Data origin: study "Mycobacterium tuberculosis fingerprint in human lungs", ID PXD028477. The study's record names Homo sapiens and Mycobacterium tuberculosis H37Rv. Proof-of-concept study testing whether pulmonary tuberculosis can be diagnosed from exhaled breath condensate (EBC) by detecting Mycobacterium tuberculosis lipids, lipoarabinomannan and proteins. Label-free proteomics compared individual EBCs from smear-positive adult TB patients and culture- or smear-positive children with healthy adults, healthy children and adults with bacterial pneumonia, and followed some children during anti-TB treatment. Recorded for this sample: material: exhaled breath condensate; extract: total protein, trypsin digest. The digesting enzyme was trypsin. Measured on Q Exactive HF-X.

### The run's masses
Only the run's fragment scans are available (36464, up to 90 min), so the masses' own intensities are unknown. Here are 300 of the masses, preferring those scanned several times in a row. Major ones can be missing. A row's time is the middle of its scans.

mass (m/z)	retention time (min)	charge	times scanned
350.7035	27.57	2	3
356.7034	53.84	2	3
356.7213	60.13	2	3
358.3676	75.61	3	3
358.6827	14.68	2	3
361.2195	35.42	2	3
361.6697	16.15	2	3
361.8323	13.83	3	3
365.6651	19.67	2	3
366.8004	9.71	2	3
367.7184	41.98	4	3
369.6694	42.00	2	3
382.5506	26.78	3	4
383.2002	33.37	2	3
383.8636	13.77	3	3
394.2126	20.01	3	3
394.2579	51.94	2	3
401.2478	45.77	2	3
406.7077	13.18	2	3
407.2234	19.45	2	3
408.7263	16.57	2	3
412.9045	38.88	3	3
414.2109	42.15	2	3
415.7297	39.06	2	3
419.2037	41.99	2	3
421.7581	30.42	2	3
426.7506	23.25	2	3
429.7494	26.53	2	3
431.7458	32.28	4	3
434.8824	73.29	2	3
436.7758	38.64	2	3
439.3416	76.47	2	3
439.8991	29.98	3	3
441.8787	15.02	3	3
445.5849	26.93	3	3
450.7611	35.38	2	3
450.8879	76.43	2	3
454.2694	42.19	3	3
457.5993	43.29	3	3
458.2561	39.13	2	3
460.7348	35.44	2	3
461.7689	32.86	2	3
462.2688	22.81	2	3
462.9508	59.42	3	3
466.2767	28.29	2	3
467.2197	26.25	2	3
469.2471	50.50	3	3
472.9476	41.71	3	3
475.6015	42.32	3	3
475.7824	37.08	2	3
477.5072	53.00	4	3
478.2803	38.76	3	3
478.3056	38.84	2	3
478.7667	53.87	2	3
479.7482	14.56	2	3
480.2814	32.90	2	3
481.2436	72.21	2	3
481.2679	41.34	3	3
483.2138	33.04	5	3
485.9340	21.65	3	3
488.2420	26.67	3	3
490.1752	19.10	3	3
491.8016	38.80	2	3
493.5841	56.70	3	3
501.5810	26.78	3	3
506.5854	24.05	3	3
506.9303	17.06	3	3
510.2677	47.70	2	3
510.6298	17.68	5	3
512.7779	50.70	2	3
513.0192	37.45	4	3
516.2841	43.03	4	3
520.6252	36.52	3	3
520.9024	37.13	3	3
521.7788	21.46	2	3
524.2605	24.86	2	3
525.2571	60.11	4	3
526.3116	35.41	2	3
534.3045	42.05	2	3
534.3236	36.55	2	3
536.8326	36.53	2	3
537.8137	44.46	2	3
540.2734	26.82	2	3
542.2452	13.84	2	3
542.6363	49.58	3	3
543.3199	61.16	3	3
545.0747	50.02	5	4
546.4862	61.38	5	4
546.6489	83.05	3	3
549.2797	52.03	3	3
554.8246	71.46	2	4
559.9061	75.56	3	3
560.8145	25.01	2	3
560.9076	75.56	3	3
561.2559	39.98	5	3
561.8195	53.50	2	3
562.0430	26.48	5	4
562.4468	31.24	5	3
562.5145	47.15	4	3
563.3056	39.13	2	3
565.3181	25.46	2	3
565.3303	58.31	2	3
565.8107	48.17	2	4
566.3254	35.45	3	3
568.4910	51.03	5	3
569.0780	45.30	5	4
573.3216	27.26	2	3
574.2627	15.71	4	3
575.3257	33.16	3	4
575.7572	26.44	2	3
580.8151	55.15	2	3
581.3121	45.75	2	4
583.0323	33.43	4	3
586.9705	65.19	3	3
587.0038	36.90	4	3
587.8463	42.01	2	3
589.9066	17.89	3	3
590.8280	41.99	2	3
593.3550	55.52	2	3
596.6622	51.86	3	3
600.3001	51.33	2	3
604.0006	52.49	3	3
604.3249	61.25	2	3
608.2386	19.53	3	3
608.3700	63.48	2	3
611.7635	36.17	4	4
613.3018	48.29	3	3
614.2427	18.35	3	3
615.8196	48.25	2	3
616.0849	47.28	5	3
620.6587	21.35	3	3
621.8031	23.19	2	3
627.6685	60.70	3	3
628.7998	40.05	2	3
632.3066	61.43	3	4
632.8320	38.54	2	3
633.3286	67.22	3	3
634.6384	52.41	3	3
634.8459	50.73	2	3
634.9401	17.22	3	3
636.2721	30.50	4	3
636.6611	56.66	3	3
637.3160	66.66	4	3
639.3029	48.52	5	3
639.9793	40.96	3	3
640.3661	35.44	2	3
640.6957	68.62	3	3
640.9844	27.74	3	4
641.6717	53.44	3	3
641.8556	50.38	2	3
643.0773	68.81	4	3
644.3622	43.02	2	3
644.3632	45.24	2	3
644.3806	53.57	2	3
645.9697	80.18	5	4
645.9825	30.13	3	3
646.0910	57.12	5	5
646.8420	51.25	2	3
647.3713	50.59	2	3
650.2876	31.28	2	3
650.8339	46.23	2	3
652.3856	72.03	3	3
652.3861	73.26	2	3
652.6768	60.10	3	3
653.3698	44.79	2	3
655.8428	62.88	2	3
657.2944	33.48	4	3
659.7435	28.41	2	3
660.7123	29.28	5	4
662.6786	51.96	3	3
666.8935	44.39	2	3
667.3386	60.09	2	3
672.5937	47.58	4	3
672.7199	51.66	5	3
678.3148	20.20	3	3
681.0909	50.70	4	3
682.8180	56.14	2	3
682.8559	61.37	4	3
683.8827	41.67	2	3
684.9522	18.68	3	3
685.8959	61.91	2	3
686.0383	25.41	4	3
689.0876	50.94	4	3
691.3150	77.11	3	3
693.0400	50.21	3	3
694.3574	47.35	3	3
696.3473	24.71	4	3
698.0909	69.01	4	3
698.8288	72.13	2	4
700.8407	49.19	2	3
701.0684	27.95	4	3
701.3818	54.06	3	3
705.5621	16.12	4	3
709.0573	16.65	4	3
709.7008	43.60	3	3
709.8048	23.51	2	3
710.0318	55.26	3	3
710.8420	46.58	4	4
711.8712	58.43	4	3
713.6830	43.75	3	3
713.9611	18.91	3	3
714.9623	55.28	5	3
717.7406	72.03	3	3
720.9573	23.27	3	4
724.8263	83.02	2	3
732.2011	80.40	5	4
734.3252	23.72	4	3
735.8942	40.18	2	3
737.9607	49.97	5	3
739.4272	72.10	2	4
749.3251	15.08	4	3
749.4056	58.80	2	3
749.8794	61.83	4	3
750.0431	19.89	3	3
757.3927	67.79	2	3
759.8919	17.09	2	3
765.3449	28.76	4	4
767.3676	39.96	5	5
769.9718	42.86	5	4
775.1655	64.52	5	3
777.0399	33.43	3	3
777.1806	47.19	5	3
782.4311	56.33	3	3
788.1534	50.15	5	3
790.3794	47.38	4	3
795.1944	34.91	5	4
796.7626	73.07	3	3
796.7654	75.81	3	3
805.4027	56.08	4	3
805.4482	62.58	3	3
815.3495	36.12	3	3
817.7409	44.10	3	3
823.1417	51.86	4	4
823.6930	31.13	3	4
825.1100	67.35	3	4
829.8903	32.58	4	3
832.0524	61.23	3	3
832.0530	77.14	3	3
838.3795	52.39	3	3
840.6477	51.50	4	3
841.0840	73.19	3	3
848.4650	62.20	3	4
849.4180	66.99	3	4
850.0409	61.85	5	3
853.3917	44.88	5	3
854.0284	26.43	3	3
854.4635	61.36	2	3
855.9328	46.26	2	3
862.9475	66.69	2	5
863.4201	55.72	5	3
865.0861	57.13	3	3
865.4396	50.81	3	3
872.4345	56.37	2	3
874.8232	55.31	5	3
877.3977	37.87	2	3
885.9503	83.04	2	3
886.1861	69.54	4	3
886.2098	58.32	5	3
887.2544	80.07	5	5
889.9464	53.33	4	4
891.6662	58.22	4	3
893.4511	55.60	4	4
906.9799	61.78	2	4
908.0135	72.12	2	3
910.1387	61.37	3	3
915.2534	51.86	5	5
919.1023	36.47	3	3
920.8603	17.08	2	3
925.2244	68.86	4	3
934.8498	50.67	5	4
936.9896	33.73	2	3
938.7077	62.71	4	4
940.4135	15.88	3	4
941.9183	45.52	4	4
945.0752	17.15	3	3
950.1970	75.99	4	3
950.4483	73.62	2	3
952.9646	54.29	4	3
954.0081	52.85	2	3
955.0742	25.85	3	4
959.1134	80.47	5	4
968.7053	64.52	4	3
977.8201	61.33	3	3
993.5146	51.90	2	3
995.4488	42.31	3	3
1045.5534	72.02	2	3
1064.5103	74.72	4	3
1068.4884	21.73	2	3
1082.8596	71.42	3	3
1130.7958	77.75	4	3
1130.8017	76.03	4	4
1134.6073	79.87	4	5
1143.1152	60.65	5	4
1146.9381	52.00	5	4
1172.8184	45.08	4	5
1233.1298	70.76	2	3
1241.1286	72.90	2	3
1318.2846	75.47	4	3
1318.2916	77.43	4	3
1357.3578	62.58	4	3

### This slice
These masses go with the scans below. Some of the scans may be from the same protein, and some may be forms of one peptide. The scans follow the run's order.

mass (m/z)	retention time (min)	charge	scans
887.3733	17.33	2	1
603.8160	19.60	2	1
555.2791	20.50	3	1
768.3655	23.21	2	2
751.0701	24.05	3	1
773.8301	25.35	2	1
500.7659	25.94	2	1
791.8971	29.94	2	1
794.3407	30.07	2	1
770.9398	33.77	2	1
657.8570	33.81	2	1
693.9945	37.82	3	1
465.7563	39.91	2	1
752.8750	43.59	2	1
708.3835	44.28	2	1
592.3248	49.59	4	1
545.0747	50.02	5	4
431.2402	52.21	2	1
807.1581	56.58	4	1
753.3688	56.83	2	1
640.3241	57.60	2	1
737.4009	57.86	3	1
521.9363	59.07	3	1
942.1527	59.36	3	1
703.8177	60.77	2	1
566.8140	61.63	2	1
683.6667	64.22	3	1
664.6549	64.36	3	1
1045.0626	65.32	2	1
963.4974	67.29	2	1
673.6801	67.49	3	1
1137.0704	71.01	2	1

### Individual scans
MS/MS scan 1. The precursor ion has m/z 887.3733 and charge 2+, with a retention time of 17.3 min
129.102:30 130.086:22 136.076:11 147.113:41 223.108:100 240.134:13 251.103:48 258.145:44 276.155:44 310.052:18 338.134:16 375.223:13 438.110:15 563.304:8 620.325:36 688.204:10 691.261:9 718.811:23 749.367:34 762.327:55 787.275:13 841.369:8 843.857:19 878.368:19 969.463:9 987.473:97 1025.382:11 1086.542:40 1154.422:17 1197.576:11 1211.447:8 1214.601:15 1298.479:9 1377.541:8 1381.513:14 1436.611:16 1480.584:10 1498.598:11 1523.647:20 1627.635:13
Putative peptide: SYSC(cys)QVTHEGSTVEK
Certainty: good
Lower-ranked matches: none in contention
From: Immunoglobulin lambda-1 light chain (P0DOX8) (or a close relative)
Annotated peaks:
129.102 30 y1-H2O
130.086 22 y1-NH3
136.076 11 immonium Y
147.113 41 y1
223.108 100 a2
240.134 13 none
251.103 48 b2
258.145 44 y2-H2O
276.155 44 y2
310.052 18 int. SC(cys)
338.134 16 b3
375.223 13 y3
438.110 15 int. SC(cys)Q
563.304 8 y5
620.325 36 y6
688.204 10 b5
691.261 9 b12-H2O(2+)
718.811 23 y12(2+)
749.367 34 y7
762.327 55 y13(2+)
787.275 13 b6
841.369 8 none
843.857 19 y14(2+)
878.368 19 prec-H2O(2+)
969.463 9 y9-H2O
987.473 97 y9
1025.382 11 b8
1086.542 40 y10
1154.422 17 b9
1197.576 11 y11-NH3
1211.447 8 b10
1214.601 15 y11
1298.479 9 b11
1377.541 8 none
1381.513 14 b12-H2O
1436.611 16 y12
1480.584 10 b13-H2O
1498.598 11 b13
1523.647 20 y13
1627.635 13 b14

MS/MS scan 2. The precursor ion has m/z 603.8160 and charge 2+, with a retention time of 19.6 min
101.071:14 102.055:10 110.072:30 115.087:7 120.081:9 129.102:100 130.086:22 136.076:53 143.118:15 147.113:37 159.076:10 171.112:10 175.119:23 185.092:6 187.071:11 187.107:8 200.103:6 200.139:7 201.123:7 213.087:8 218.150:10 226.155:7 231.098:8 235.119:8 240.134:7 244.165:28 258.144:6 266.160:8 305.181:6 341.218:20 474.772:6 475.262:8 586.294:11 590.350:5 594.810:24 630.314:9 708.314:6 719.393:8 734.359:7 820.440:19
Putative peptide: EEKTEALTSAK
Certainty: firm
Lower-ranked matches: none in contention
From: Gelsolin (GSN, P06396)
Annotated peaks:
101.071 14 none
102.055 10 a1
110.072 30 none
115.087 7 none
120.081 9 none
129.102 100 y1-H2O
130.086 22 y1-NH3
136.076 53 none
143.118 15 none
147.113 37 y1
159.076 10 none
171.112 10 none
175.119 23 none
185.092 6 none
187.071 11 none
187.107 8 none
200.103 6 none
200.139 7 y2-H2O
201.123 7 y2-NH3
213.087 8 none
218.150 10 y2
226.155 7 none
231.098 8 a2
235.119 8 none
240.134 7 none
244.165 28 none
258.144 6 none
266.160 8 none
305.181 6 y3
341.218 20 none
474.772 6 y9(2+)
475.262 8 none
586.294 11 none
590.350 5 y6
594.810 24 prec-H2O(2+)
630.314 9 none
708.314 6 none
719.393 8 y7
734.359 7 none
820.440 19 y8

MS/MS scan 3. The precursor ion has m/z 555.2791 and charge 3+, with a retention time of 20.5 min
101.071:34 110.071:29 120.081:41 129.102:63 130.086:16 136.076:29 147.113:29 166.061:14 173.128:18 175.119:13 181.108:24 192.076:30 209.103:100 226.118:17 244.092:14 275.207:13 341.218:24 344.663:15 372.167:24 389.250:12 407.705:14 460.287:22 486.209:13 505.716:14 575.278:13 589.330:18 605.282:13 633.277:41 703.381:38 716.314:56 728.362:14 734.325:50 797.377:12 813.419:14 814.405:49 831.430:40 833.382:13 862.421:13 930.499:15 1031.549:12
Putative peptide: not identified

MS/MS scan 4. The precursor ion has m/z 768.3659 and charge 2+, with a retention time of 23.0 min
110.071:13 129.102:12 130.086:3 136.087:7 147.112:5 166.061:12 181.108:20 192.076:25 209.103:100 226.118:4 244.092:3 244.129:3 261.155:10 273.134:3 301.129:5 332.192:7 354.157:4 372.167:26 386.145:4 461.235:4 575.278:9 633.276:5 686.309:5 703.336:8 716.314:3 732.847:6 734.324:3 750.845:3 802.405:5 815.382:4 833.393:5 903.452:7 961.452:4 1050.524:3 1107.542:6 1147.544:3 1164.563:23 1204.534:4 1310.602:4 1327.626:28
Putative peptide: AHYGGFTVQNEANK
Certainty: firm
Lower-ranked matches: none in contention
From: Fibrinogen beta chain (FGB, P02675)
Annotated peaks:
110.071 13 immonium H
129.102 12 y1-H2O
130.086 3 y1-NH3
136.087 7 none
147.112 5 y1
166.061 12 none
181.108 20 a2
192.076 25 none
209.103 100 b2
226.118 4 none
244.092 3 int. NE
244.129 3 y2-NH3
261.155 10 y2
273.134 3 int. HY-CO
301.129 5 int. HY
332.192 7 y3
354.157 4 b3-H2O
372.167 26 b3
386.145 4 none
461.235 4 y4
575.278 9 y5
633.276 5 b6
686.309 5 y6-NH3
703.336 8 y6
716.314 3 b7-H2O
732.847 6 y13(2+)
734.324 3 b7
750.845 3 none
802.405 5 y7
815.382 4 b8-H2O
833.393 5 b8
903.452 7 y8
961.452 4 b9
1050.524 3 y9
1107.542 6 y10
1147.544 3 y11-NH3
1164.563 23 y11
1204.534 4 b11
1310.602 4 y12-NH3
1327.626 28 y12

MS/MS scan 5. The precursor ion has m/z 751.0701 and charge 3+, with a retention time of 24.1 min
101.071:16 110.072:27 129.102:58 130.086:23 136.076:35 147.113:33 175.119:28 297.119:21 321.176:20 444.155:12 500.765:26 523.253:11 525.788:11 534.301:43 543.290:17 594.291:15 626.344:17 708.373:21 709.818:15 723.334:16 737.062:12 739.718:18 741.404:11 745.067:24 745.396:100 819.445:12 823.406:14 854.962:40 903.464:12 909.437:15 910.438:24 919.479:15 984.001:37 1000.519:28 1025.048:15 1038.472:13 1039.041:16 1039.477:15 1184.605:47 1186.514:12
Putative peptide: KREEAPSLRP(ox)APPPISGGGYR
Certainty: tentative
Lower-ranked matches: none in contention
From: Fibrinogen beta chain (FGB, P02675), if the peptide is right
Annotated peaks:
101.071 16 none
110.072 27 none
129.102 58 none
130.086 23 none
136.076 35 immonium Y
147.113 33 none
175.119 28 y1
297.119 21 none
321.176 20 none
444.155 12 none
500.765 26 y10(2+)
523.253 11 none
525.788 11 b9-NH3(2+)
534.301 43 b9(2+)
543.290 17 b4
594.291 15 none
626.344 17 b11(2+)
708.373 21 y20(3+)
709.818 15 none
723.334 16 none
737.062 12 none
739.718 18 none
741.404 11 none
745.067 24 prec-H2O(3+)
745.396 100 prec-NH3(3+)
819.445 12 y16(2+)
823.406 14 none
854.962 40 y17(2+)
903.464 12 y9
909.437 15 none
910.438 24 none
919.479 15 y18(2+)
984.001 37 y19(2+)
1000.519 28 y10
1025.048 15 none
1038.472 13 none
1039.041 16 b20(2+)
1039.477 15 none
1184.605 47 y12
1186.514 12 none

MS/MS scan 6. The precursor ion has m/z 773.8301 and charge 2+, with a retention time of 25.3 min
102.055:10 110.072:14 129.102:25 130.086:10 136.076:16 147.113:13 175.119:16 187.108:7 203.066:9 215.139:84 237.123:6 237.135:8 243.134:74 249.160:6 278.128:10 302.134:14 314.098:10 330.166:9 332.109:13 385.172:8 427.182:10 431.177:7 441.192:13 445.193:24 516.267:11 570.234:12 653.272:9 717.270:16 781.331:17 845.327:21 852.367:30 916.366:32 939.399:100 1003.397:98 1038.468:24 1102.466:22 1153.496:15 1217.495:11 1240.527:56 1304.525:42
Putative peptide: LESDVSAQM(ox)EYCR
Certainty: firm
Lower-ranked matches: none in contention
From: Fibrinogen beta chain (FGB, P02675)
Annotated peaks:
102.055 10 immonium E
110.072 14 none
129.102 25 none
130.086 10 none
136.076 16 immonium Y
147.113 13 none
175.119 16 y1
187.108 7 int. VS
203.066 9 int. SD
215.139 84 a2
237.123 6 none
237.135 8 none
243.134 74 b2
249.160 6 none
278.128 10 y2
302.134 14 int. SDV
314.098 10 int. ESD-H2O
330.166 9 b3
332.109 13 int. ESD
385.172 8 none
427.182 10 b4-H2O
431.177 7 int. ESDV
441.192 13 y3
445.193 24 b4
516.267 11 none
570.234 12 y4
653.272 9 y5-CH4SO
717.270 16 y5
781.331 17 y6-CH4SO
845.327 21 y6
852.367 30 y7-CH4SO
916.366 32 y7
939.399 100 y8-CH4SO
1003.397 98 y8
1038.468 24 y9-CH4SO
1102.466 22 y9
1153.496 15 y10-CH4SO
1217.495 11 y10
1240.527 56 y11-CH4SO
1304.525 42 y11

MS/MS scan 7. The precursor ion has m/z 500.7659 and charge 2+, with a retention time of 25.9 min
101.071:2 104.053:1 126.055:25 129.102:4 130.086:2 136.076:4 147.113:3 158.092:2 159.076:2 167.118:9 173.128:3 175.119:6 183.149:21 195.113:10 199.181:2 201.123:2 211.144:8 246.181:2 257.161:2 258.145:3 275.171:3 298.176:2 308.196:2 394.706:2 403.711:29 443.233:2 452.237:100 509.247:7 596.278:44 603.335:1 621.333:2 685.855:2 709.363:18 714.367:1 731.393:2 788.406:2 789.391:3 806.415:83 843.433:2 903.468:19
Putative peptide: PPPISGGGYR
Certainty: firm
Lower-ranked matches: none in contention
From: Fibrinogen beta chain (FGB, P02675)
Annotated peaks:
101.071 2 none
104.053 1 none
126.055 25 none
129.102 4 none
130.086 2 none
136.076 4 immonium Y
147.113 3 none
158.092 2 y1-NH3
159.076 2 none
167.118 9 a2
173.128 3 int. IS-CO
175.119 6 y1
183.149 21 int. PI-CO
195.113 10 b2
199.181 2 none
201.123 2 int. IS
211.144 8 int. PI
246.181 2 none
257.161 2 none
258.145 3 int. ISG
275.171 3 none
298.176 2 int. PIS
308.196 2 int. PPI
394.706 2 y8-H2O(2+)
403.711 29 y8(2+)
443.233 2 y9-H2O(2+)
452.237 100 y9(2+)
509.247 7 y5
596.278 44 y6
603.335 1 none
621.333 2 none
685.855 2 none
709.363 18 y7
714.367 1 none
731.393 2 none
788.406 2 y8-H2O
789.391 3 y8-NH3
806.415 83 y8
843.433 2 none
903.468 19 y9

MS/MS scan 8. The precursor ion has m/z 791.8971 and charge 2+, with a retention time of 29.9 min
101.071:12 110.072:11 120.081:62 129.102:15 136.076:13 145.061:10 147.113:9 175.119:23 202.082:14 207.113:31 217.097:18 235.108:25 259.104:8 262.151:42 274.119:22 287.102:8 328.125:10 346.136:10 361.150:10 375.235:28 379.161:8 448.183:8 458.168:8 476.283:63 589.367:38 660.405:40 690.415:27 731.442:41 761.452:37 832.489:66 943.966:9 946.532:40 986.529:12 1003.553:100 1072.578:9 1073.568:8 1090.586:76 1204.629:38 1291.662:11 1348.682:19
Putative peptide: FSGSNGALLVFADER
Certainty: good
Lower-ranked matches: none in contention
From: Probable cytoplasmic peptidase PepQ (pepQ, I6YDN6, Mycobacterium tuberculosis)
Annotated peaks:
101.071 12 none
110.072 11 none
120.081 62 immonium F
129.102 15 none
136.076 13 none
145.061 10 none
147.113 9 none
175.119 23 y1
202.082 14 none
207.113 31 a2
217.097 18 b2-H2O
235.108 25 b2
259.104 8 int. GSN
262.151 42 none
274.119 22 b3-H2O
287.102 8 none
328.125 10 none
346.136 10 int. SGSN
361.150 10 b4-H2O
375.235 28 none
379.161 8 b4
448.183 8 none
458.168 8 none
476.283 63 none
589.367 38 none
660.405 40 none
690.415 27 none
731.442 41 none
761.452 37 none
832.489 66 none
943.966 9 none
946.532 40 none
986.529 12 none
1003.553 100 none
1072.578 9 y10-H2O
1073.568 8 y10-NH3
1090.586 76 y10
1204.629 38 y11
1291.662 11 y12
1348.682 19 y13

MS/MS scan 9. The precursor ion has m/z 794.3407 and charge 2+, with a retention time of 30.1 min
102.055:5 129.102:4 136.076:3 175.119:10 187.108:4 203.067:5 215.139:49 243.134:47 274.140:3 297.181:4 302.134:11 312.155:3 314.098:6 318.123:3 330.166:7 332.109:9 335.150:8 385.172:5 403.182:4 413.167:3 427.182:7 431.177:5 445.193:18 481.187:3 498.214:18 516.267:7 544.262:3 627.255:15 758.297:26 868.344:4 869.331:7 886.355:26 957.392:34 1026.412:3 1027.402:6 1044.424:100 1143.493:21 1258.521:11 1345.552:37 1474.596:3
Relative to scan 6, the neutral mass is about 41.02 Da heavier. Shared peaks include that scan's b2, b3, b4 and y1. Moved by the same mass: that scan's y5 to 758.297, y6 to 886.355, y7 to 957.392, y8 to 1044.424, y9 to 1143.493.
Putative peptide: LESDVSAQMEYC(cam)R
Certainty: firm
Lower-ranked matches: none in contention
From: Fibrinogen beta chain (FGB, P02675)
Annotated peaks:
102.055 5 immonium E
129.102 4 none
136.076 3 immonium Y
175.119 10 y1
187.108 4 int. VS
203.067 5 int. SD
215.139 49 a2
243.134 47 b2
274.140 3 none
297.181 4 none
302.134 11 int. SDV
312.155 3 b3-H2O
314.098 6 int. ESD-H2O
318.123 3 y2-NH3
330.166 7 b3
332.109 9 int. ESD
335.150 8 y2
385.172 5 none
403.182 4 none
413.167 3 none
427.182 7 b4-H2O
431.177 5 int. ESDV
445.193 18 b4
481.187 3 y3-NH3
498.214 18 y3
516.267 7 a5
544.262 3 b5
627.255 15 y4
758.297 26 y5
868.344 4 y6-H2O
869.331 7 y6-NH3
886.355 26 y6
957.392 34 y7
1026.412 3 y8-H2O
1027.402 6 y8-NH3
1044.424 100 y8
1143.493 21 y9
1258.521 11 y10
1345.552 37 y11
1474.596 3 y12

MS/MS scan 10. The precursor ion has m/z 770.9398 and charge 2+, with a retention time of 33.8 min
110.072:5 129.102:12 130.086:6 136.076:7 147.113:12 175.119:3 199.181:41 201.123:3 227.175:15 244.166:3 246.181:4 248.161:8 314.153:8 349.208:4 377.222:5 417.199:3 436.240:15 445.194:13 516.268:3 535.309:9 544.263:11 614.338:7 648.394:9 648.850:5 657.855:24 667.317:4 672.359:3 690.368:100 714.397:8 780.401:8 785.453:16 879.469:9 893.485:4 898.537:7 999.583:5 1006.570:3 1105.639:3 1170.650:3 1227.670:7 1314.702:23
Putative peptide: LLSGGNTLHLVSTTK
Certainty: firm
Lower-ranked matches: none in contention
From: Apolipoprotein B-100 (APOB, P04114)
Annotated peaks:
110.072 5 immonium H
129.102 12 y1-H2O
130.086 6 y1-NH3
136.076 7 none
147.113 12 y1
175.119 3 none
199.181 41 a2
201.123 3 int. LS
227.175 15 b2
244.166 3 none
246.181 4 none
248.161 8 y2
314.153 8 none
349.208 4 y3
377.222 5 none
417.199 3 none
436.240 15 y4
445.194 13 none
516.268 3 none
535.309 9 y5
544.263 11 none
614.338 7 y12(2+)
648.394 9 y6
648.850 5 y13-H2O(2+)
657.855 24 y13(2+)
667.317 4 none
672.359 3 none
690.368 100 none
714.397 8 y14(2+)
780.401 8 none
785.453 16 y7
879.469 9 none
893.485 4 b9
898.537 7 y8
999.583 5 y9
1006.570 3 b10
1105.639 3 b11
1170.650 3 y11
1227.670 7 y12
1314.702 23 y13

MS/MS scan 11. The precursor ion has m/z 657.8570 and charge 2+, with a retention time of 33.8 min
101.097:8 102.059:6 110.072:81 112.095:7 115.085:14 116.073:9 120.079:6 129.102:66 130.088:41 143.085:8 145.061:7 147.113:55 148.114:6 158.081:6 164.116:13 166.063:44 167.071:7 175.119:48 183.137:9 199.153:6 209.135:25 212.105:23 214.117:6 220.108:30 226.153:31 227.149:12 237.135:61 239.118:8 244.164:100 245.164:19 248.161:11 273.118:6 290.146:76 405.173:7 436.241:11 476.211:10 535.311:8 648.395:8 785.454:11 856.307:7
Relative to scan 10, this peptide measures about 226.17 Da lighter. Recurring here: that scan's y1, y2, y4, y5, y6 and y7.
Putative peptide: SGGNTLHLVSTTK
Certainty: firm
Lower-ranked matches: none in contention
From: Apolipoprotein B-100 (APOB, P04114)
Annotated peaks:
101.097 8 none
102.059 6 none
110.072 81 immonium H
112.095 7 none
115.085 14 none
116.073 9 none
120.079 6 none
129.102 66 y1-H2O
130.088 41 y1-NH3
143.085 8 none
145.061 7 b2
147.113 55 y1
148.114 6 none
158.081 6 none
164.116 13 none
166.063 44 none
167.071 7 none
175.119 48 none
183.137 9 none
199.153 6 none
209.135 25 none
212.105 23 none
214.117 6 none
220.108 30 none
226.153 31 none
227.149 12 none
237.135 61 none
239.118 8 none
244.164 100 none
245.164 19 none
248.161 11 y2
273.118 6 int. GNT
290.146 76 none
405.173 7 none
436.241 11 y4
476.211 10 none
535.311 8 y5
648.395 8 y6
785.454 11 y7
856.307 7 none

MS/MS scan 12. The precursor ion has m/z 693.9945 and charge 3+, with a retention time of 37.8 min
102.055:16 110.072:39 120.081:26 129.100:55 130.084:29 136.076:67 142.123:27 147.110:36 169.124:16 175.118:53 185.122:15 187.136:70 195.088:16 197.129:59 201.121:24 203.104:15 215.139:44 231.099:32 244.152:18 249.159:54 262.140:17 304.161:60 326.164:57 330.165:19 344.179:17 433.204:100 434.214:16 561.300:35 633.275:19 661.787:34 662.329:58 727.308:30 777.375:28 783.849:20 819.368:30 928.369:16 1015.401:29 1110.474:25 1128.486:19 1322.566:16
Putative peptide: ITEVALMGHLSC(triox)DTKEER
Certainty: good
Lower-ranked matches: none in contention
From: Apolipoprotein B-100 (APOB, P04114)
Annotated peaks:
102.055 16 immonium E
110.072 39 immonium H
120.081 26 none
129.100 55 none
130.084 29 none
136.076 67 none
142.123 27 none
147.110 36 none
169.124 16 none
175.118 53 y1
185.122 15 none
187.136 70 none
195.088 16 int. GH
197.129 59 b2-H2O
201.121 24 none
203.104 15 int. TE-CO
215.139 44 b2
231.099 32 int. TE
244.152 18 none
249.159 54 none
262.140 17 none
304.161 60 y2
326.164 57 none
330.165 19 int. TEV
344.179 17 b3
433.204 100 y3
434.214 16 none
561.300 35 y4
633.275 19 y10(2+)
661.787 34 y11(2+)
662.329 58 none
727.308 30 y12(2+)
777.375 28 y6
783.849 20 y13(2+)
819.368 30 y14(2+)
928.369 16 y7
1015.401 29 y8
1110.474 25 y9-H2O
1128.486 19 y9
1322.566 16 y11

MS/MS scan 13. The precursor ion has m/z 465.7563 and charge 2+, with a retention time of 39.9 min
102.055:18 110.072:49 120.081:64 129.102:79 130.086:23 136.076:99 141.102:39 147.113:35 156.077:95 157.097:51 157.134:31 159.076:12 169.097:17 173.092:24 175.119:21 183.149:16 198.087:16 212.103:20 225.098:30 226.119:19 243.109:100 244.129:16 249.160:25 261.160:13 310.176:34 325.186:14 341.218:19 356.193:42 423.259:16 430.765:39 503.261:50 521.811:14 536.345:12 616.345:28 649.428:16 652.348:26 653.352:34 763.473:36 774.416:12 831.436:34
Putative peptide: VGSALFLSH
Certainty: firm
Lower-ranked matches: none in contention
From: Kallistatin (SERPINA4, P29622)
Annotated peaks:
102.055 18 none
110.072 49 immonium H
120.081 64 immonium F
129.102 79 a2
130.086 23 none
136.076 99 none
141.102 39 none
147.113 35 none
156.077 95 y1
157.097 51 b2
157.134 31 none
159.076 12 int. SA
169.097 17 none
173.092 24 none
175.119 21 none
183.149 16 none
198.087 16 none
212.103 20 none
225.098 30 y2-H2O
226.119 19 b3-H2O
243.109 100 y2
244.129 16 b3
249.160 25 none
261.160 13 int. LF
310.176 34 none
325.186 14 none
341.218 19 none
356.193 42 y3
423.259 16 none
430.765 39 none
503.261 50 y4
521.811 14 none
536.345 12 none
616.345 28 y5
649.428 16 none
652.348 26 none
653.352 34 none
763.473 36 none
774.416 12 y7
831.436 34 y8

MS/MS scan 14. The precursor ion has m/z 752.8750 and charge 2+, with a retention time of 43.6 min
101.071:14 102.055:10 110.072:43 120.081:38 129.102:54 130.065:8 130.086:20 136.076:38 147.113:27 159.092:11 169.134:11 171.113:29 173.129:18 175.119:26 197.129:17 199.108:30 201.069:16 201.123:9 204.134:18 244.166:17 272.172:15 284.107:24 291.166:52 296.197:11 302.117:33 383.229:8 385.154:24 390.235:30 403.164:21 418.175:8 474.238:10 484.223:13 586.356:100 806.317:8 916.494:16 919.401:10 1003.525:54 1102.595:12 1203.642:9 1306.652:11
Putative peptide: TPCTVSCNIPVVSGK
Certainty: good
Lower-ranked matches: none in contention
From: Fibrinogen beta chain (FGB, P02675)
Annotated peaks:
101.071 14 none
102.055 10 none
110.072 43 none
120.081 38 none
129.102 54 y1-H2O
130.065 8 none
130.086 20 y1-NH3
136.076 38 none
147.113 27 y1
159.092 11 none
169.134 11 int. PV-CO
171.113 29 a2
173.129 18 int. TV-CO
175.119 26 none
197.129 17 int. PV
199.108 30 b2
201.069 16 int. PC
201.123 9 int. TV
204.134 18 y2
244.166 17 none
272.172 15 none
284.107 24 b3-H2O
291.166 52 y3
296.197 11 int. PVV
302.117 33 b3
383.229 8 int. PVVS
385.154 24 b4-H2O
390.235 30 y4
403.164 21 b4
418.175 8 int. SCNI
474.238 10 none
484.223 13 b5-H2O
586.356 100 y6
806.317 8 b8
916.494 16 y9
919.401 10 b9
1003.525 54 y10
1102.595 12 y11
1203.642 9 y12
1306.652 11 y13

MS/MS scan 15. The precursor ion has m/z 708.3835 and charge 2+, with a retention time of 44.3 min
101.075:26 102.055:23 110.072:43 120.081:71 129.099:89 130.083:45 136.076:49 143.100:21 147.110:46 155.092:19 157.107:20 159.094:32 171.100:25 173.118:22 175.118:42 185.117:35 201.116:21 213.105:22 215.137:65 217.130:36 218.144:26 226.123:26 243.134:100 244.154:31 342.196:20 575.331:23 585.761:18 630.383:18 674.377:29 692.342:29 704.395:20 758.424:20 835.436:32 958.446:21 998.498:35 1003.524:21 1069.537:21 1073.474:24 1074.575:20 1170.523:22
Putative peptide: LEVANMQAELVAK
Certainty: fair
Lower-ranked matches: none in contention
From: Apolipoprotein B-100 (APOB, P04114), if the peptide is right
Annotated peaks:
101.075 26 none
102.055 23 immonium E
110.072 43 none
120.081 71 none
129.099 89 none
130.083 45 none
136.076 49 none
143.100 21 none
147.110 46 y1
155.092 19 none
157.107 20 none
159.094 32 none
171.100 25 none
173.118 22 none
175.118 42 none
185.117 35 none
201.116 21 none
213.105 22 none
215.137 65 a2
217.130 36 none
218.144 26 none
226.123 26 none
243.134 100 b2
244.154 31 none
342.196 20 b3
575.331 23 none
585.761 18 none
630.383 18 y6
674.377 29 none
692.342 29 none
704.395 20 none
758.424 20 none
835.436 32 none
958.446 21 none
998.498 35 none
1003.524 21 y9
1069.537 21 none
1073.474 24 none
1074.575 20 y10
1170.523 22 none

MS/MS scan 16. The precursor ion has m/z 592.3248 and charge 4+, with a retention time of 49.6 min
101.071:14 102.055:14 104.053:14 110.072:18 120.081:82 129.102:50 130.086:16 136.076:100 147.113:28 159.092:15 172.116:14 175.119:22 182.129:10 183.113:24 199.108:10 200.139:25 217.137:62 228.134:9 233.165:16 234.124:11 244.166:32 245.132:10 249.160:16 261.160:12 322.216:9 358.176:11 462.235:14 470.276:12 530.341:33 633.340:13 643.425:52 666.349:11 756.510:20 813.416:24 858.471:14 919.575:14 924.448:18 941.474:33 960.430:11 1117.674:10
Putative peptide: QVFLYPEKDEPTYILNIKR
Certainty: good
Lower-ranked matches: none in contention
From: Apolipoprotein B-100 (APOB, P04114)
Annotated peaks:
101.071 14 a1
102.055 14 immonium E
104.053 14 none
110.072 18 none
120.081 82 immonium F
129.102 50 none
130.086 16 none
136.076 100 immonium Y
147.113 28 none
159.092 15 none
172.116 14 none
175.119 22 y1
182.129 10 none
183.113 24 none
199.108 10 int. PT
200.139 25 a2
217.137 62 none
228.134 9 b2
233.165 16 int. FL-CO
234.124 11 none
244.166 32 none
245.132 10 none
249.160 16 none
261.160 12 int. FL
322.216 9 y5(2+)
358.176 11 b3-NH3
462.235 14 none
470.276 12 b4-H2O
530.341 33 y4
633.340 13 b5-H2O
643.425 52 y5
666.349 11 none
756.510 20 y6
813.416 24 none
858.471 14 y14(2+)
919.575 14 y7
924.448 18 none
941.474 33 none
960.430 11 none
1117.674 10 y9

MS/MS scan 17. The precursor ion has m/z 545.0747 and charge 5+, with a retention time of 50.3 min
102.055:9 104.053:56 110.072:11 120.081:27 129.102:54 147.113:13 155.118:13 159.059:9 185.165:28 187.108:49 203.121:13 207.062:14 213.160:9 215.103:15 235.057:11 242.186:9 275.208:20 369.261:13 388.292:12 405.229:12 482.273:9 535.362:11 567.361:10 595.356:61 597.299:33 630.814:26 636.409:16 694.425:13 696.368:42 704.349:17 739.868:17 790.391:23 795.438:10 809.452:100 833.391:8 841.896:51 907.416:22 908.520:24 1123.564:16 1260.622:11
Putative peptide: unknown

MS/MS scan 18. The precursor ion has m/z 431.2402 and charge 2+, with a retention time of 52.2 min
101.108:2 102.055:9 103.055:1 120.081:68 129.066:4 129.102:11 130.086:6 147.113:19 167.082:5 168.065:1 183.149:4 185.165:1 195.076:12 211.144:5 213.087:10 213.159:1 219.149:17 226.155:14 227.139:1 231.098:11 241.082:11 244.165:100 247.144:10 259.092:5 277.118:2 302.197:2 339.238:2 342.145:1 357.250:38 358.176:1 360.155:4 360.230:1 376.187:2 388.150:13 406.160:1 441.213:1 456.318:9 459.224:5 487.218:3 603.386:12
Putative peptide: EEFLVPK
Certainty: tentative
Lower-ranked matches: EEFVLPK, tentative
These differ by one swap of neighbours.
From: Transmembrane channel-like protein 8 (TMC8, Q8IU68), if the peptide is right
Annotated peaks for the leading candidate:
101.108 2 immonium K
102.055 9 a1
103.055 1 none
120.081 68 immonium F
129.066 4 none
129.102 11 y1-H2O
130.086 6 y1-NH3
147.113 19 y1
167.082 5 none
168.065 1 none
183.149 4 none
185.165 1 int. LV-CO
195.076 12 none
211.144 5 none
213.087 10 none
213.159 1 int. LV
219.149 17 none
226.155 14 y2-H2O
227.139 1 y2-NH3
231.098 11 a2
241.082 11 b2-H2O
244.165 100 y2
247.144 10 none
259.092 5 b2
277.118 2 int. EF
302.197 2 y5(2+)
339.238 2 none
342.145 1 none
357.250 38 none
358.176 1 none
360.155 4 none
360.230 1 int. FLV
376.187 2 none
388.150 13 b3-H2O
406.160 1 b3
441.213 1 none
456.318 9 y4
459.224 5 none
487.218 3 none
603.386 12 y5

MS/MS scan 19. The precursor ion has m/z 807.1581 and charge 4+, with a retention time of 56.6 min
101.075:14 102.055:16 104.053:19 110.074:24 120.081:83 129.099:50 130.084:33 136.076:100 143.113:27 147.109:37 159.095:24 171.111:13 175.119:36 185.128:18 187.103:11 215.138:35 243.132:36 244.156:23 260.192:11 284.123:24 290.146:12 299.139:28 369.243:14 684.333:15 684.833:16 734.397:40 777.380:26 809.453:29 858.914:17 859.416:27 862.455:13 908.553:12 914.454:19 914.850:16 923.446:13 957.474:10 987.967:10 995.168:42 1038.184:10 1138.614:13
Putative peptide: LELELRPTGEIEQYSVSATYELQREDR as its M+1 isotope
Certainty: fair
Lower-ranked matches: LELELRPTGEIEQ(deam)YSVSATYELQREDR, speculative
A deamidated peptide is hard to tell from a heavier isotope of the unmodified one.
From: Apolipoprotein B-100 (APOB, P04114)
Annotated peaks for the leading candidate:
101.075 14 none
102.055 16 immonium E
104.053 19 none
110.074 24 none
120.081 83 none
129.099 50 none
130.084 33 none
136.076 100 immonium Y
143.113 27 none
147.109 37 none
159.095 24 none
171.111 13 none
175.119 36 y1
185.128 18 none
187.103 11 none
215.138 35 a2
243.132 36 b2
244.156 23 none
260.192 11 none
284.123 24 none
290.146 12 y2
299.139 28 none
369.243 14 none
684.333 15 y11(2+)
684.833 16 y11(2+) isotope
734.397 40 none
777.380 26 y13(2+)
809.453 29 none
858.914 17 y14(2+)
859.416 27 y14(2+) isotope
862.455 13 none
908.553 12 none
914.454 19 none
914.850 16 none
923.446 13 none
957.474 10 none
987.967 10 none
995.168 42 none
1038.184 10 none
1138.614 13 b10

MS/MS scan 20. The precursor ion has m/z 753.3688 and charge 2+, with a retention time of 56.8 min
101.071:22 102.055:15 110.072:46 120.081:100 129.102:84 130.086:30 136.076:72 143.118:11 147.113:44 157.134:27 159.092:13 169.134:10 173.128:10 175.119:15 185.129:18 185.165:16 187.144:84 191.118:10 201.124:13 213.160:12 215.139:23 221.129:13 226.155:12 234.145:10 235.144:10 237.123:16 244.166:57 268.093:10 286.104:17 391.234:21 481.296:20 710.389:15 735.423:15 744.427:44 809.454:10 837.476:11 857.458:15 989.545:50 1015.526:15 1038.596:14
Putative peptide: TIEM(ox)SAFGYVFPK
Certainty: firm
Lower-ranked matches: none in contention
From: Apolipoprotein B-100 (APOB, P04114)
Annotated peaks:
101.071 22 none
102.055 15 immonium E
110.072 46 none
120.081 100 immonium F
129.102 84 y1-H2O
130.086 30 y1-NH3
136.076 72 immonium Y
143.118 11 none
147.113 44 y1
157.134 27 none
159.092 13 none
169.134 10 none
173.128 10 none
175.119 15 none
185.129 18 none
185.165 16 none
187.144 84 a2
191.118 10 none
201.124 13 none
213.160 12 none
215.139 23 b2
221.129 13 none
226.155 12 y2-H2O
234.145 10 none
235.144 10 none
237.123 16 none
244.166 57 y2
268.093 10 none
286.104 17 none
391.234 21 y3
481.296 20 none
710.389 15 y6
735.423 15 none
744.427 44 none
809.454 10 none
837.476 11 none
857.458 15 y7
989.545 50 none
1015.526 15 y9
1038.596 14 none

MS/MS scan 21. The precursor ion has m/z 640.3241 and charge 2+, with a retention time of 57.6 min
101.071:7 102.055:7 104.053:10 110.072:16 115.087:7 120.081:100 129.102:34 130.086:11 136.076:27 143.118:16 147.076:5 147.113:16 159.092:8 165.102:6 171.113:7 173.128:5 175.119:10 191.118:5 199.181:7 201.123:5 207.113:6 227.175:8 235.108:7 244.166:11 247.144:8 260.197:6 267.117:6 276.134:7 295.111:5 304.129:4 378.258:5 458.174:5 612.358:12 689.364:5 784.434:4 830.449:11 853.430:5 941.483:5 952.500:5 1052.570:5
Putative peptide: SSFQYMYLLK
Certainty: fair
Lower-ranked matches: none in contention
From: Fibrinogen beta chain (FGB, P02675), if the peptide is right
Annotated peaks:
101.071 7 immonium Q
102.055 7 none
104.053 10 immonium M
110.072 16 none
115.087 7 none
120.081 100 immonium F
129.102 34 y1-H2O
130.086 11 y1-NH3
136.076 27 immonium Y
143.118 16 none
147.076 5 a2
147.113 16 y1
159.092 8 none
165.102 6 none
171.113 7 none
173.128 5 none
175.119 10 none
191.118 5 none
199.181 7 int. LL-CO
201.123 5 none
207.113 6 int. SF-CO
227.175 8 int. LL
235.108 7 int. SF
244.166 11 none
247.144 8 none
260.197 6 y2
267.117 6 int. YM-CO
276.134 7 int. FQ
295.111 5 int. YM
304.129 4 b3-H2O
378.258 5 none
458.174 5 int. YMY
612.358 12 none
689.364 5 none
784.434 4 none
830.449 11 y6
853.430 5 none
941.483 5 y7-NH3
952.500 5 none
1052.570 5 none

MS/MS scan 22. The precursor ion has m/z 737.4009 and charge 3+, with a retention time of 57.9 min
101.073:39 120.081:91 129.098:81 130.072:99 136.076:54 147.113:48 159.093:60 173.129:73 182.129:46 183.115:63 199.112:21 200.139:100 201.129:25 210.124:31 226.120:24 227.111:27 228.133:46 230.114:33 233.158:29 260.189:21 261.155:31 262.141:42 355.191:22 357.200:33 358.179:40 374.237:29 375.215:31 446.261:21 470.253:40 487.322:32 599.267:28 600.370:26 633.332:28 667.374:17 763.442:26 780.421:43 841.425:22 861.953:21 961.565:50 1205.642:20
Compared with scan 16, this peptide measures about 156.09 Da lighter. Shared peaks include scan 16's b2. Shifted by that mass, divided by the ion's charge: scan 16's y9 to 961.565 (y8 here), y14(2+) to 780.421 (y13(2+) here).
Putative peptide: QVFLYPEKDEPTYILNIK
Certainty: firm
Lower-ranked matches: none in contention
From: Apolipoprotein B-100 (APOB, P04114)
Annotated peaks:
101.073 39 a1
120.081 91 immonium F
129.098 81 none
130.072 99 none
136.076 54 immonium Y
147.113 48 y1
159.093 60 none
173.129 73 none
182.129 46 none
183.115 63 none
199.112 21 none
200.139 100 a2
201.129 25 none
210.124 31 b2-H2O
226.120 24 none
227.111 27 none
228.133 46 b2
230.114 33 none
233.158 29 none
260.189 21 none
261.155 31 none
262.141 42 none
355.191 22 none
357.200 33 none
358.179 40 b3-NH3
374.237 29 y3
375.215 31 none
446.261 21 none
470.253 40 none
487.322 32 y4
599.267 28 int. PEKDE
600.370 26 none
633.332 28 b5-H2O
667.374 17 y11(2+)
763.442 26 none
780.421 43 y13(2+)
841.425 22 none
861.953 21 y14(2+)
961.565 50 y8
1205.642 20 y10

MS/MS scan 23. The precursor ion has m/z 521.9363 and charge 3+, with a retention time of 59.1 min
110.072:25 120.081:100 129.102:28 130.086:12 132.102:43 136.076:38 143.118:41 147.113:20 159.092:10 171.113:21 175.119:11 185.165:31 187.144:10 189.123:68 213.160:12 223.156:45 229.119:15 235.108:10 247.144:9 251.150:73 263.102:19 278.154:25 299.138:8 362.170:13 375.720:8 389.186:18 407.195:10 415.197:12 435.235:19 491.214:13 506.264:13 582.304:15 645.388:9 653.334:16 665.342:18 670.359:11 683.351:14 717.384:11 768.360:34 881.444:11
Putative peptide: HIPSFTIDFVEMK
Certainty: firm
Lower-ranked matches: none in contention
From: Apolipoprotein B-100 (APOB, P04114)
Annotated peaks:
110.072 25 immonium H
120.081 100 immonium F
129.102 28 y1-H2O
130.086 12 y1-NH3
132.102 43 none
136.076 38 none
143.118 41 none
147.113 20 y1
159.092 10 none
171.113 21 none
175.119 11 none
185.165 31 none
187.144 10 none
189.123 68 none
213.160 12 none
223.156 45 a2
229.119 15 int. ID
235.108 10 int. SF
247.144 9 int. FV
251.150 73 b2
263.102 19 int. DF
278.154 25 y2
299.138 8 none
362.170 13 int. DFV
375.720 8 none
389.186 18 y3-H2O
407.195 10 y3
415.197 12 none
435.235 19 b4
491.214 13 int. DFVE
506.264 13 y4
582.304 15 b5
645.388 9 none
653.334 16 y5
665.342 18 b6-H2O
670.359 11 none
683.351 14 b6
717.384 11 none
768.360 34 y6
881.444 11 y7

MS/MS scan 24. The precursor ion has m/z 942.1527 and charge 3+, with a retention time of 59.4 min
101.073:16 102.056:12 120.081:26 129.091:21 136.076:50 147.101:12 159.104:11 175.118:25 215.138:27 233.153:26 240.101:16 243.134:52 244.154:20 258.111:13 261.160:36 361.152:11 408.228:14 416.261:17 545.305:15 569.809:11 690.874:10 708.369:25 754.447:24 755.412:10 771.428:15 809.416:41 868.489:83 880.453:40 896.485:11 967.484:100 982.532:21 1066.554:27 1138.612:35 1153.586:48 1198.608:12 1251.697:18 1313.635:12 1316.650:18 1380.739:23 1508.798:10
Putative peptide: LELELRPTGEIEQYSVSATYELQR
Certainty: firm
Lower-ranked matches: none in contention
From: Apolipoprotein B-100 (APOB, P04114)
Annotated peaks:
101.073 16 none
102.056 12 immonium E
120.081 26 none
129.091 21 none
136.076 50 immonium Y
147.101 12 none
159.104 11 none
175.118 25 y1
215.138 27 a2
233.153 26 none
240.101 16 none
243.134 52 b2
244.154 20 none
258.111 13 int. EQ
261.160 36 none
361.152 11 none
408.228 14 none
416.261 17 y3
545.305 15 y4
569.809 11 b10(2+)
690.874 10 b12(2+)
708.369 25 y5
754.447 24 b6
755.412 10 none
771.428 15 none
809.416 41 y6
868.489 83 none
880.453 40 y7
896.485 11 none
967.484 100 y8
982.532 21 none
1066.554 27 y9
1138.612 35 b10
1153.586 48 y10
1198.608 12 none
1251.697 18 b11
1313.635 12 none
1316.650 18 y11
1380.739 23 b12
1508.798 10 b13
Further peaks fit a co-eluting peptide: IFFYDSENPPASEVLR (2+), giving b2 261.160, b3 408.228, y8 868.489, y9 982.532, y11 1198.608, y12 1313.635

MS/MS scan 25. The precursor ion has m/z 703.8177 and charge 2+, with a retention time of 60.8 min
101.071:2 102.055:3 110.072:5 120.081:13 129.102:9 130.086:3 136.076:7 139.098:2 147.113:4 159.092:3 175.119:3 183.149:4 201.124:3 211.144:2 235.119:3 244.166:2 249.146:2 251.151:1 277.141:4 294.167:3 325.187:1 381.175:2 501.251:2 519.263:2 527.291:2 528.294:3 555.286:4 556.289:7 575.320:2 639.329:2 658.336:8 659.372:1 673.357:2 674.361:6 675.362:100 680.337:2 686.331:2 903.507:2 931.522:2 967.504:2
Putative peptide: no confident match

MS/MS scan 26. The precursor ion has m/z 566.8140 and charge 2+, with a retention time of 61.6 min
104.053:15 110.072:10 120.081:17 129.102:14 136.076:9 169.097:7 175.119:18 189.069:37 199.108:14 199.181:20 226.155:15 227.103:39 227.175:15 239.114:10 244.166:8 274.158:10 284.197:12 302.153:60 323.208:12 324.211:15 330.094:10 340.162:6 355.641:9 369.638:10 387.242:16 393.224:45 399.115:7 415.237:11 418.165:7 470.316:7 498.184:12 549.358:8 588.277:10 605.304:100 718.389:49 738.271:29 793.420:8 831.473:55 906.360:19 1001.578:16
Putative peptide: MGIIIPDFAR
Certainty: firm
Lower-ranked matches: none in contention
From: Apolipoprotein B-100 (APOB, P04114)
Annotated peaks:
104.053 15 immonium M
110.072 10 none
120.081 17 immonium F
129.102 14 none
136.076 9 none
169.097 7 none
175.119 18 y1
189.069 37 b2
199.108 14 none
199.181 20 int. II-CO
226.155 15 none
227.103 39 none
227.175 15 int. II
239.114 10 none
244.166 8 none
274.158 10 a3
284.197 12 int. GII
302.153 60 b3
323.208 12 none
324.211 15 none
330.094 10 none
340.162 6 none
355.641 9 none
369.638 10 none
387.242 16 a4
393.224 45 y3
399.115 7 none
415.237 11 b4
418.165 7 none
470.316 7 none
498.184 12 none
549.358 8 none
588.277 10 y5-NH3
605.304 100 y5
718.389 49 y6
738.271 29 none
793.420 8 none
831.473 55 y7
906.360 19 none
1001.578 16 y9

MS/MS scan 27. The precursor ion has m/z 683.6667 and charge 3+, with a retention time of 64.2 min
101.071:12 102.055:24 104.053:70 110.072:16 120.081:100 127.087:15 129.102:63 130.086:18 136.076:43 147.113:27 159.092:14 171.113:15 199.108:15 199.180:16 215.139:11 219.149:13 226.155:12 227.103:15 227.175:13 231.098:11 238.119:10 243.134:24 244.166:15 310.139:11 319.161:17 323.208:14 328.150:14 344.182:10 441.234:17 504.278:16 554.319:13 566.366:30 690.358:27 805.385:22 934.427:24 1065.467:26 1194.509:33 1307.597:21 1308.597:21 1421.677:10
Putative peptide: MGPTELLIEMEDWK(cam)GDK
Certainty: tentative
Lower-ranked matches: none in contention
From: Fibrinogen beta chain (FGB, P02675), if the peptide is right
Annotated peaks:
101.071 12 none
102.055 24 immonium E
104.053 70 immonium M
110.072 16 none
120.081 100 none
127.087 15 none
129.102 63 y1-H2O
130.086 18 y1-NH3
136.076 43 none
147.113 27 y1
159.092 14 immonium W
171.113 15 none
199.108 15 none
199.180 16 none
215.139 11 none
219.149 13 none
226.155 12 none
227.103 15 none
227.175 13 none
231.098 11 none
238.119 10 none
243.134 24 none
244.166 15 none
310.139 11 int. PTE-H2O
319.161 17 y3
323.208 14 none
328.150 14 int. PTE
344.182 10 int. TEL
441.234 17 int. PTEL
504.278 16 y4
554.319 13 int. PTELL
566.366 30 none
690.358 27 y5
805.385 22 y6
934.427 24 y7
1065.467 26 y8
1194.509 33 y9
1307.597 21 y10
1308.597 21 y10 isotope
1421.677 10 none

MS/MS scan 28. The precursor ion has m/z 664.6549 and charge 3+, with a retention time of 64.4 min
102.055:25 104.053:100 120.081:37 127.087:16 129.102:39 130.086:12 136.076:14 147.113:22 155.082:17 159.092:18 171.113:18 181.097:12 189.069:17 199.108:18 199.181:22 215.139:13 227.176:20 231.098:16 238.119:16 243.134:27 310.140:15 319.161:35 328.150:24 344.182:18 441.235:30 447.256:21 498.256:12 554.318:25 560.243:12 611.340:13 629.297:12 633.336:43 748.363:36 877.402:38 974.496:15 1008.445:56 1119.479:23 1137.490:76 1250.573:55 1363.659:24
Putative peptide: MGPTELLIEMEDWKGDK
Certainty: firm
Lower-ranked matches: none in contention
From: Fibrinogen beta chain (FGB, P02675)
Annotated peaks:
102.055 25 immonium E
104.053 100 immonium M
120.081 37 none
127.087 16 int. GP-CO
129.102 39 y1-H2O
130.086 12 y1-NH3
136.076 14 none
147.113 22 y1
155.082 17 int. GP
159.092 18 immonium W
171.113 18 int. PT-CO
181.097 12 int. PT-H2O
189.069 17 b2
199.108 18 int. PT
199.181 22 int. LL-CO
215.139 13 int. EL-CO
227.176 20 int. LL
231.098 16 int. TE
238.119 16 none
243.134 27 int. EL
310.140 15 int. PTE-H2O
319.161 35 y3
328.150 24 int. PTE
344.182 18 int. TEL
441.235 30 int. PTEL
447.256 21 y4
498.256 12 none
554.318 25 int. PTELL
560.243 12 y9-H2O(2+)
611.340 13 none
629.297 12 b6
633.336 43 y5
748.363 36 y6
877.402 38 y7
974.496 15 none
1008.445 56 y8
1119.479 23 y9-H2O
1137.490 76 y9
1250.573 55 y10
1363.659 24 y11

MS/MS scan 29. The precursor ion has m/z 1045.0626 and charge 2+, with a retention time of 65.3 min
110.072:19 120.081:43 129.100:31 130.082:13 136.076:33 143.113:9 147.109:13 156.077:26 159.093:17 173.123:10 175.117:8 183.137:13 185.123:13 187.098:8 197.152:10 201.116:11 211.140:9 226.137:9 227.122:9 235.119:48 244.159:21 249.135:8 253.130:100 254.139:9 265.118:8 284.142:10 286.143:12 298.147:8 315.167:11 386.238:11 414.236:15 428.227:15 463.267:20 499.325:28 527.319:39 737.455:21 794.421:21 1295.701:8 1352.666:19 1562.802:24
Putative peptide: KGEVLPLPEANFPSFPLPH
Certainty: good
Lower-ranked matches: none in contention
From: Histidine-rich glycoprotein (HRG, P04196)
Annotated peaks:
110.072 19 immonium H
120.081 43 immonium F
129.100 31 none
130.082 13 none
136.076 33 none
143.113 9 none
147.109 13 none
156.077 26 y1
159.093 17 none
173.123 10 none
175.117 8 none
183.137 13 none
185.123 13 none
187.098 8 none
197.152 10 none
201.116 11 none
211.140 9 none
226.137 9 none
227.122 9 none
235.119 48 y2-H2O
244.159 21 none
249.135 8 none
253.130 100 y2
254.139 9 none
265.118 8 none
284.142 10 none
286.143 12 int. GEV
298.147 8 none
315.167 11 b3
386.238 11 a4
414.236 15 b4
428.227 15 none
463.267 20 y4
499.325 28 a5
527.319 39 b5
737.455 21 b7
794.421 21 y7
1295.701 8 b12
1352.666 19 y12
1562.802 24 y14

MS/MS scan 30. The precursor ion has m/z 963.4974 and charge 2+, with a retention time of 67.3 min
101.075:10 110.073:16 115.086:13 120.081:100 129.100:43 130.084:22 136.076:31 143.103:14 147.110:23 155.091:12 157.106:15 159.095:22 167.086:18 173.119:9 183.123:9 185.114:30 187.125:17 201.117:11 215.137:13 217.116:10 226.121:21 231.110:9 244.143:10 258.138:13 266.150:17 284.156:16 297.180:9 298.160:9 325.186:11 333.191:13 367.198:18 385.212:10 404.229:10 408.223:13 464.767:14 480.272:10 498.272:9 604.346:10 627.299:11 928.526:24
Putative peptide: VC(cam)LISDFYPGAVTVAWK
Certainty: fair
Lower-ranked matches: none in contention
From: Immunoglobulin lambda-1 light chain (P0DOX8) (or a close relative), if the peptide is right
Annotated peaks:
101.075 10 none
110.073 16 none
115.086 13 none
120.081 100 immonium F
129.100 43 none
130.084 22 y1-NH3
136.076 31 immonium Y
143.103 14 none
147.110 23 none
155.091 12 none
157.106 15 none
159.095 22 none
167.086 18 none
173.119 9 none
183.123 9 none
185.114 30 none
187.125 17 none
201.117 11 none
215.137 13 none
217.116 10 none
226.121 21 int. PGA
231.110 9 none
244.143 10 none
258.138 13 none
266.150 17 none
284.156 16 none
297.180 9 none
298.160 9 none
325.186 11 int. PGAV
333.191 13 y2
367.198 18 none
385.212 10 none
404.229 10 y3
408.223 13 none
464.767 14 y9(2+)
480.272 10 none
498.272 9 none
604.346 10 y5
627.299 11 none
928.526 24 y9

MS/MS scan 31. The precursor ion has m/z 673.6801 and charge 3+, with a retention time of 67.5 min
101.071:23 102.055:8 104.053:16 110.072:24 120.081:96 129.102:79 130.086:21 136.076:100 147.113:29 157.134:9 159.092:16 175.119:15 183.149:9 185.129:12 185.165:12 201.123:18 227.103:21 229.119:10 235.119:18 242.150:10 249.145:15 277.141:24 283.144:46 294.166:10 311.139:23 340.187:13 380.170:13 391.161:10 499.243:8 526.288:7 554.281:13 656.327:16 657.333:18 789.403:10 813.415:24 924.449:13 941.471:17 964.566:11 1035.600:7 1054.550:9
Putative peptide: LSQLQTYMIQFDQYIK
Certainty: good
Lower-ranked matches: none in contention
From: Apolipoprotein B-100 (APOB, P04114)
Annotated peaks:
101.071 23 immonium Q
102.055 8 none
104.053 16 immonium M
110.072 24 none
120.081 96 immonium F
129.102 79 y1-H2O
130.086 21 y1-NH3
136.076 100 immonium Y
147.113 29 y1
157.134 9 none
159.092 16 none
175.119 15 none
183.149 9 none
185.129 12 none
185.165 12 none
201.123 18 b2
227.103 21 none
229.119 10 none
235.119 18 none
242.150 10 int. QL
249.145 15 none
277.141 24 none
283.144 46 none
294.166 10 none
311.139 23 none
340.187 13 none
380.170 13 none
391.161 10 int. QFD
499.243 8 none
526.288 7 none
554.281 13 none
656.327 16 none
657.333 18 none
789.403 10 none
813.415 24 y6
924.449 13 y7-NH3
941.471 17 y7
964.566 11 none
1035.600 7 none
1054.550 9 y8

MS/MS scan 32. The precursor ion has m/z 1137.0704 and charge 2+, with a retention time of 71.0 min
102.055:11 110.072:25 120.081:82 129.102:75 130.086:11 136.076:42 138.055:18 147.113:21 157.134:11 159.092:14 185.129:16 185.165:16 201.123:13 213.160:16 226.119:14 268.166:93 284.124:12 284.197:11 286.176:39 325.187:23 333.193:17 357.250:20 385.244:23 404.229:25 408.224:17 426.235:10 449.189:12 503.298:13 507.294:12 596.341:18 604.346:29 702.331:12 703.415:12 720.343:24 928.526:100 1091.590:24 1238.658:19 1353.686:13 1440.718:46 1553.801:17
Putative peptide: ATLVC(cys)LISDFYPGAVTVAWK
Certainty: good
Lower-ranked matches: none in contention
From: Immunoglobulin lambda-1 light chain (P0DOX8) (or a close relative)
Annotated peaks:
102.055 11 none
110.072 25 none
120.081 82 immonium F
129.102 75 y1-H2O
130.086 11 y1-NH3
136.076 42 immonium Y
138.055 18 none
147.113 21 y1
157.134 11 none
159.092 14 immonium W
185.129 16 none
185.165 16 int. LV-CO
201.123 13 int. IS
213.160 16 int. LV
226.119 14 int. PGA
268.166 93 b3-H2O
284.124 12 none
284.197 11 none
286.176 39 b3
325.187 23 int. PGAV
333.193 17 y2
357.250 20 a4
385.244 23 b4
404.229 25 y3
408.224 17 none
426.235 10 int. PGAVT
449.189 12 int. C(cys)LI
503.298 13 y4
507.294 12 none
596.341 18 none
604.346 29 y5
702.331 12 b6-H2O
703.415 12 y6
720.343 24 b6
928.526 100 y9
1091.590 24 y10
1238.658 19 y11
1353.686 13 y12
1440.718 46 y13
1553.801 17 y14

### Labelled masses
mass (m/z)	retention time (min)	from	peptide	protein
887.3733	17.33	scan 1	SYSC(cys)QVTHEGSTVEK	Immunoglobulin lambda-1 light chain (P0DOX8) (or a close relative)
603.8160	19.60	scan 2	EEKTEALTSAK	GSN
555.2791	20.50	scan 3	unknown	-
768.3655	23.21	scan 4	AHYGGFTVQNEANK	FGB
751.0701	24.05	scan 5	KREEAPSLRP(ox)APPPISGGGYR (only a guess)	FGB, if the peptide is right
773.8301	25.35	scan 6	LESDVSAQM(ox)EYCR	FGB
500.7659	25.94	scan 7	PPPISGGGYR	FGB
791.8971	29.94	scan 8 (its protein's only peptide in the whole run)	FSGSNGALLVFADER	pepQ (rests on one peptide)
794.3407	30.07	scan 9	LESDVSAQMEYC(cam)R	FGB
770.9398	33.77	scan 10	LLSGGNTLHLVSTTK	APOB
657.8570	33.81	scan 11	SGGNTLHLVSTTK	APOB
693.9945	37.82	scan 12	ITEVALMGHLSC(triox)DTKEER	APOB
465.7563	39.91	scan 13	VGSALFLSH	SERPINA4
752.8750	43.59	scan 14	TPCTVSCNIPVVSGK	FGB
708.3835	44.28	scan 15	LEVANMQAELVAK (uncertain)	APOB, if the peptide is right
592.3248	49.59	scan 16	QVFLYPEKDEPTYILNIKR	APOB
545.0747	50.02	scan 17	unknown	-
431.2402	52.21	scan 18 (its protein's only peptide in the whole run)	EEFLVPK (only a guess)	TMC8, if the peptide is right (rests on one peptide)
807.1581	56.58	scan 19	LELELRPTGEIEQYSVSATYELQREDR as its M+1 isotope (uncertain)	APOB
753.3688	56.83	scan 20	TIEM(ox)SAFGYVFPK	APOB
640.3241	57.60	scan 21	SSFQYMYLLK (uncertain)	FGB, if the peptide is right
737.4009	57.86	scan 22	QVFLYPEKDEPTYILNIK	APOB
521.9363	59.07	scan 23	HIPSFTIDFVEMK	APOB
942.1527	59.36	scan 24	LELELRPTGEIEQYSVSATYELQR	APOB
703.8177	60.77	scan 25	unknown	-
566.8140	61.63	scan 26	MGIIIPDFAR	APOB
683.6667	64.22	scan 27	MGPTELLIEMEDWK(cam)GDK (only a guess)	FGB, if the peptide is right
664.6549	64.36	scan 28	MGPTELLIEMEDWKGDK	FGB
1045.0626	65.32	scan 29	KGEVLPLPEANFPSFPLPH	HRG
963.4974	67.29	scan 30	VC(cam)LISDFYPGAVTVAWK (uncertain)	Immunoglobulin lambda-1 light chain (P0DOX8) (or a close relative), if the peptide is right
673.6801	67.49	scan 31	LSQLQTYMIQFDQYIK	APOB
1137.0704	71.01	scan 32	ATLVC(cys)LISDFYPGAVTVAWK	Immunoglobulin lambda-1 light chain (P0DOX8) (or a close relative)

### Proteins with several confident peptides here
- Scans 1 and 32: 2 peptides of Immunoglobulin lambda-1 light chain (P0DOX8). These scans cover residues 134-153 and 194-208 of its 216 residues. Each could also come from a close relative. Scan 30 may belong here too.
- Scans 4, 6, 7, 9, 14 and 28: 5 peptides of Fibrinogen beta chain (FGB, P02675). These scans cover residues 63-72, 212-239, 335-351 and 354-367 of its 491 residues. Scans 5, 21 and 27 may belong here too.
- Scans 10, 11, 12, 16, 19, 20, 22, 23, 24, 26 and 31: 11 peptides of Apolipoprotein B-100 (APOB, P04114). These scans cover residues 140-158, 887-896, 935-949, 1001-1027, 1101-1118, 2171-2186, 2657-2669 and 3264-3276 of its 4563 residues. Scan 15 may belong here too.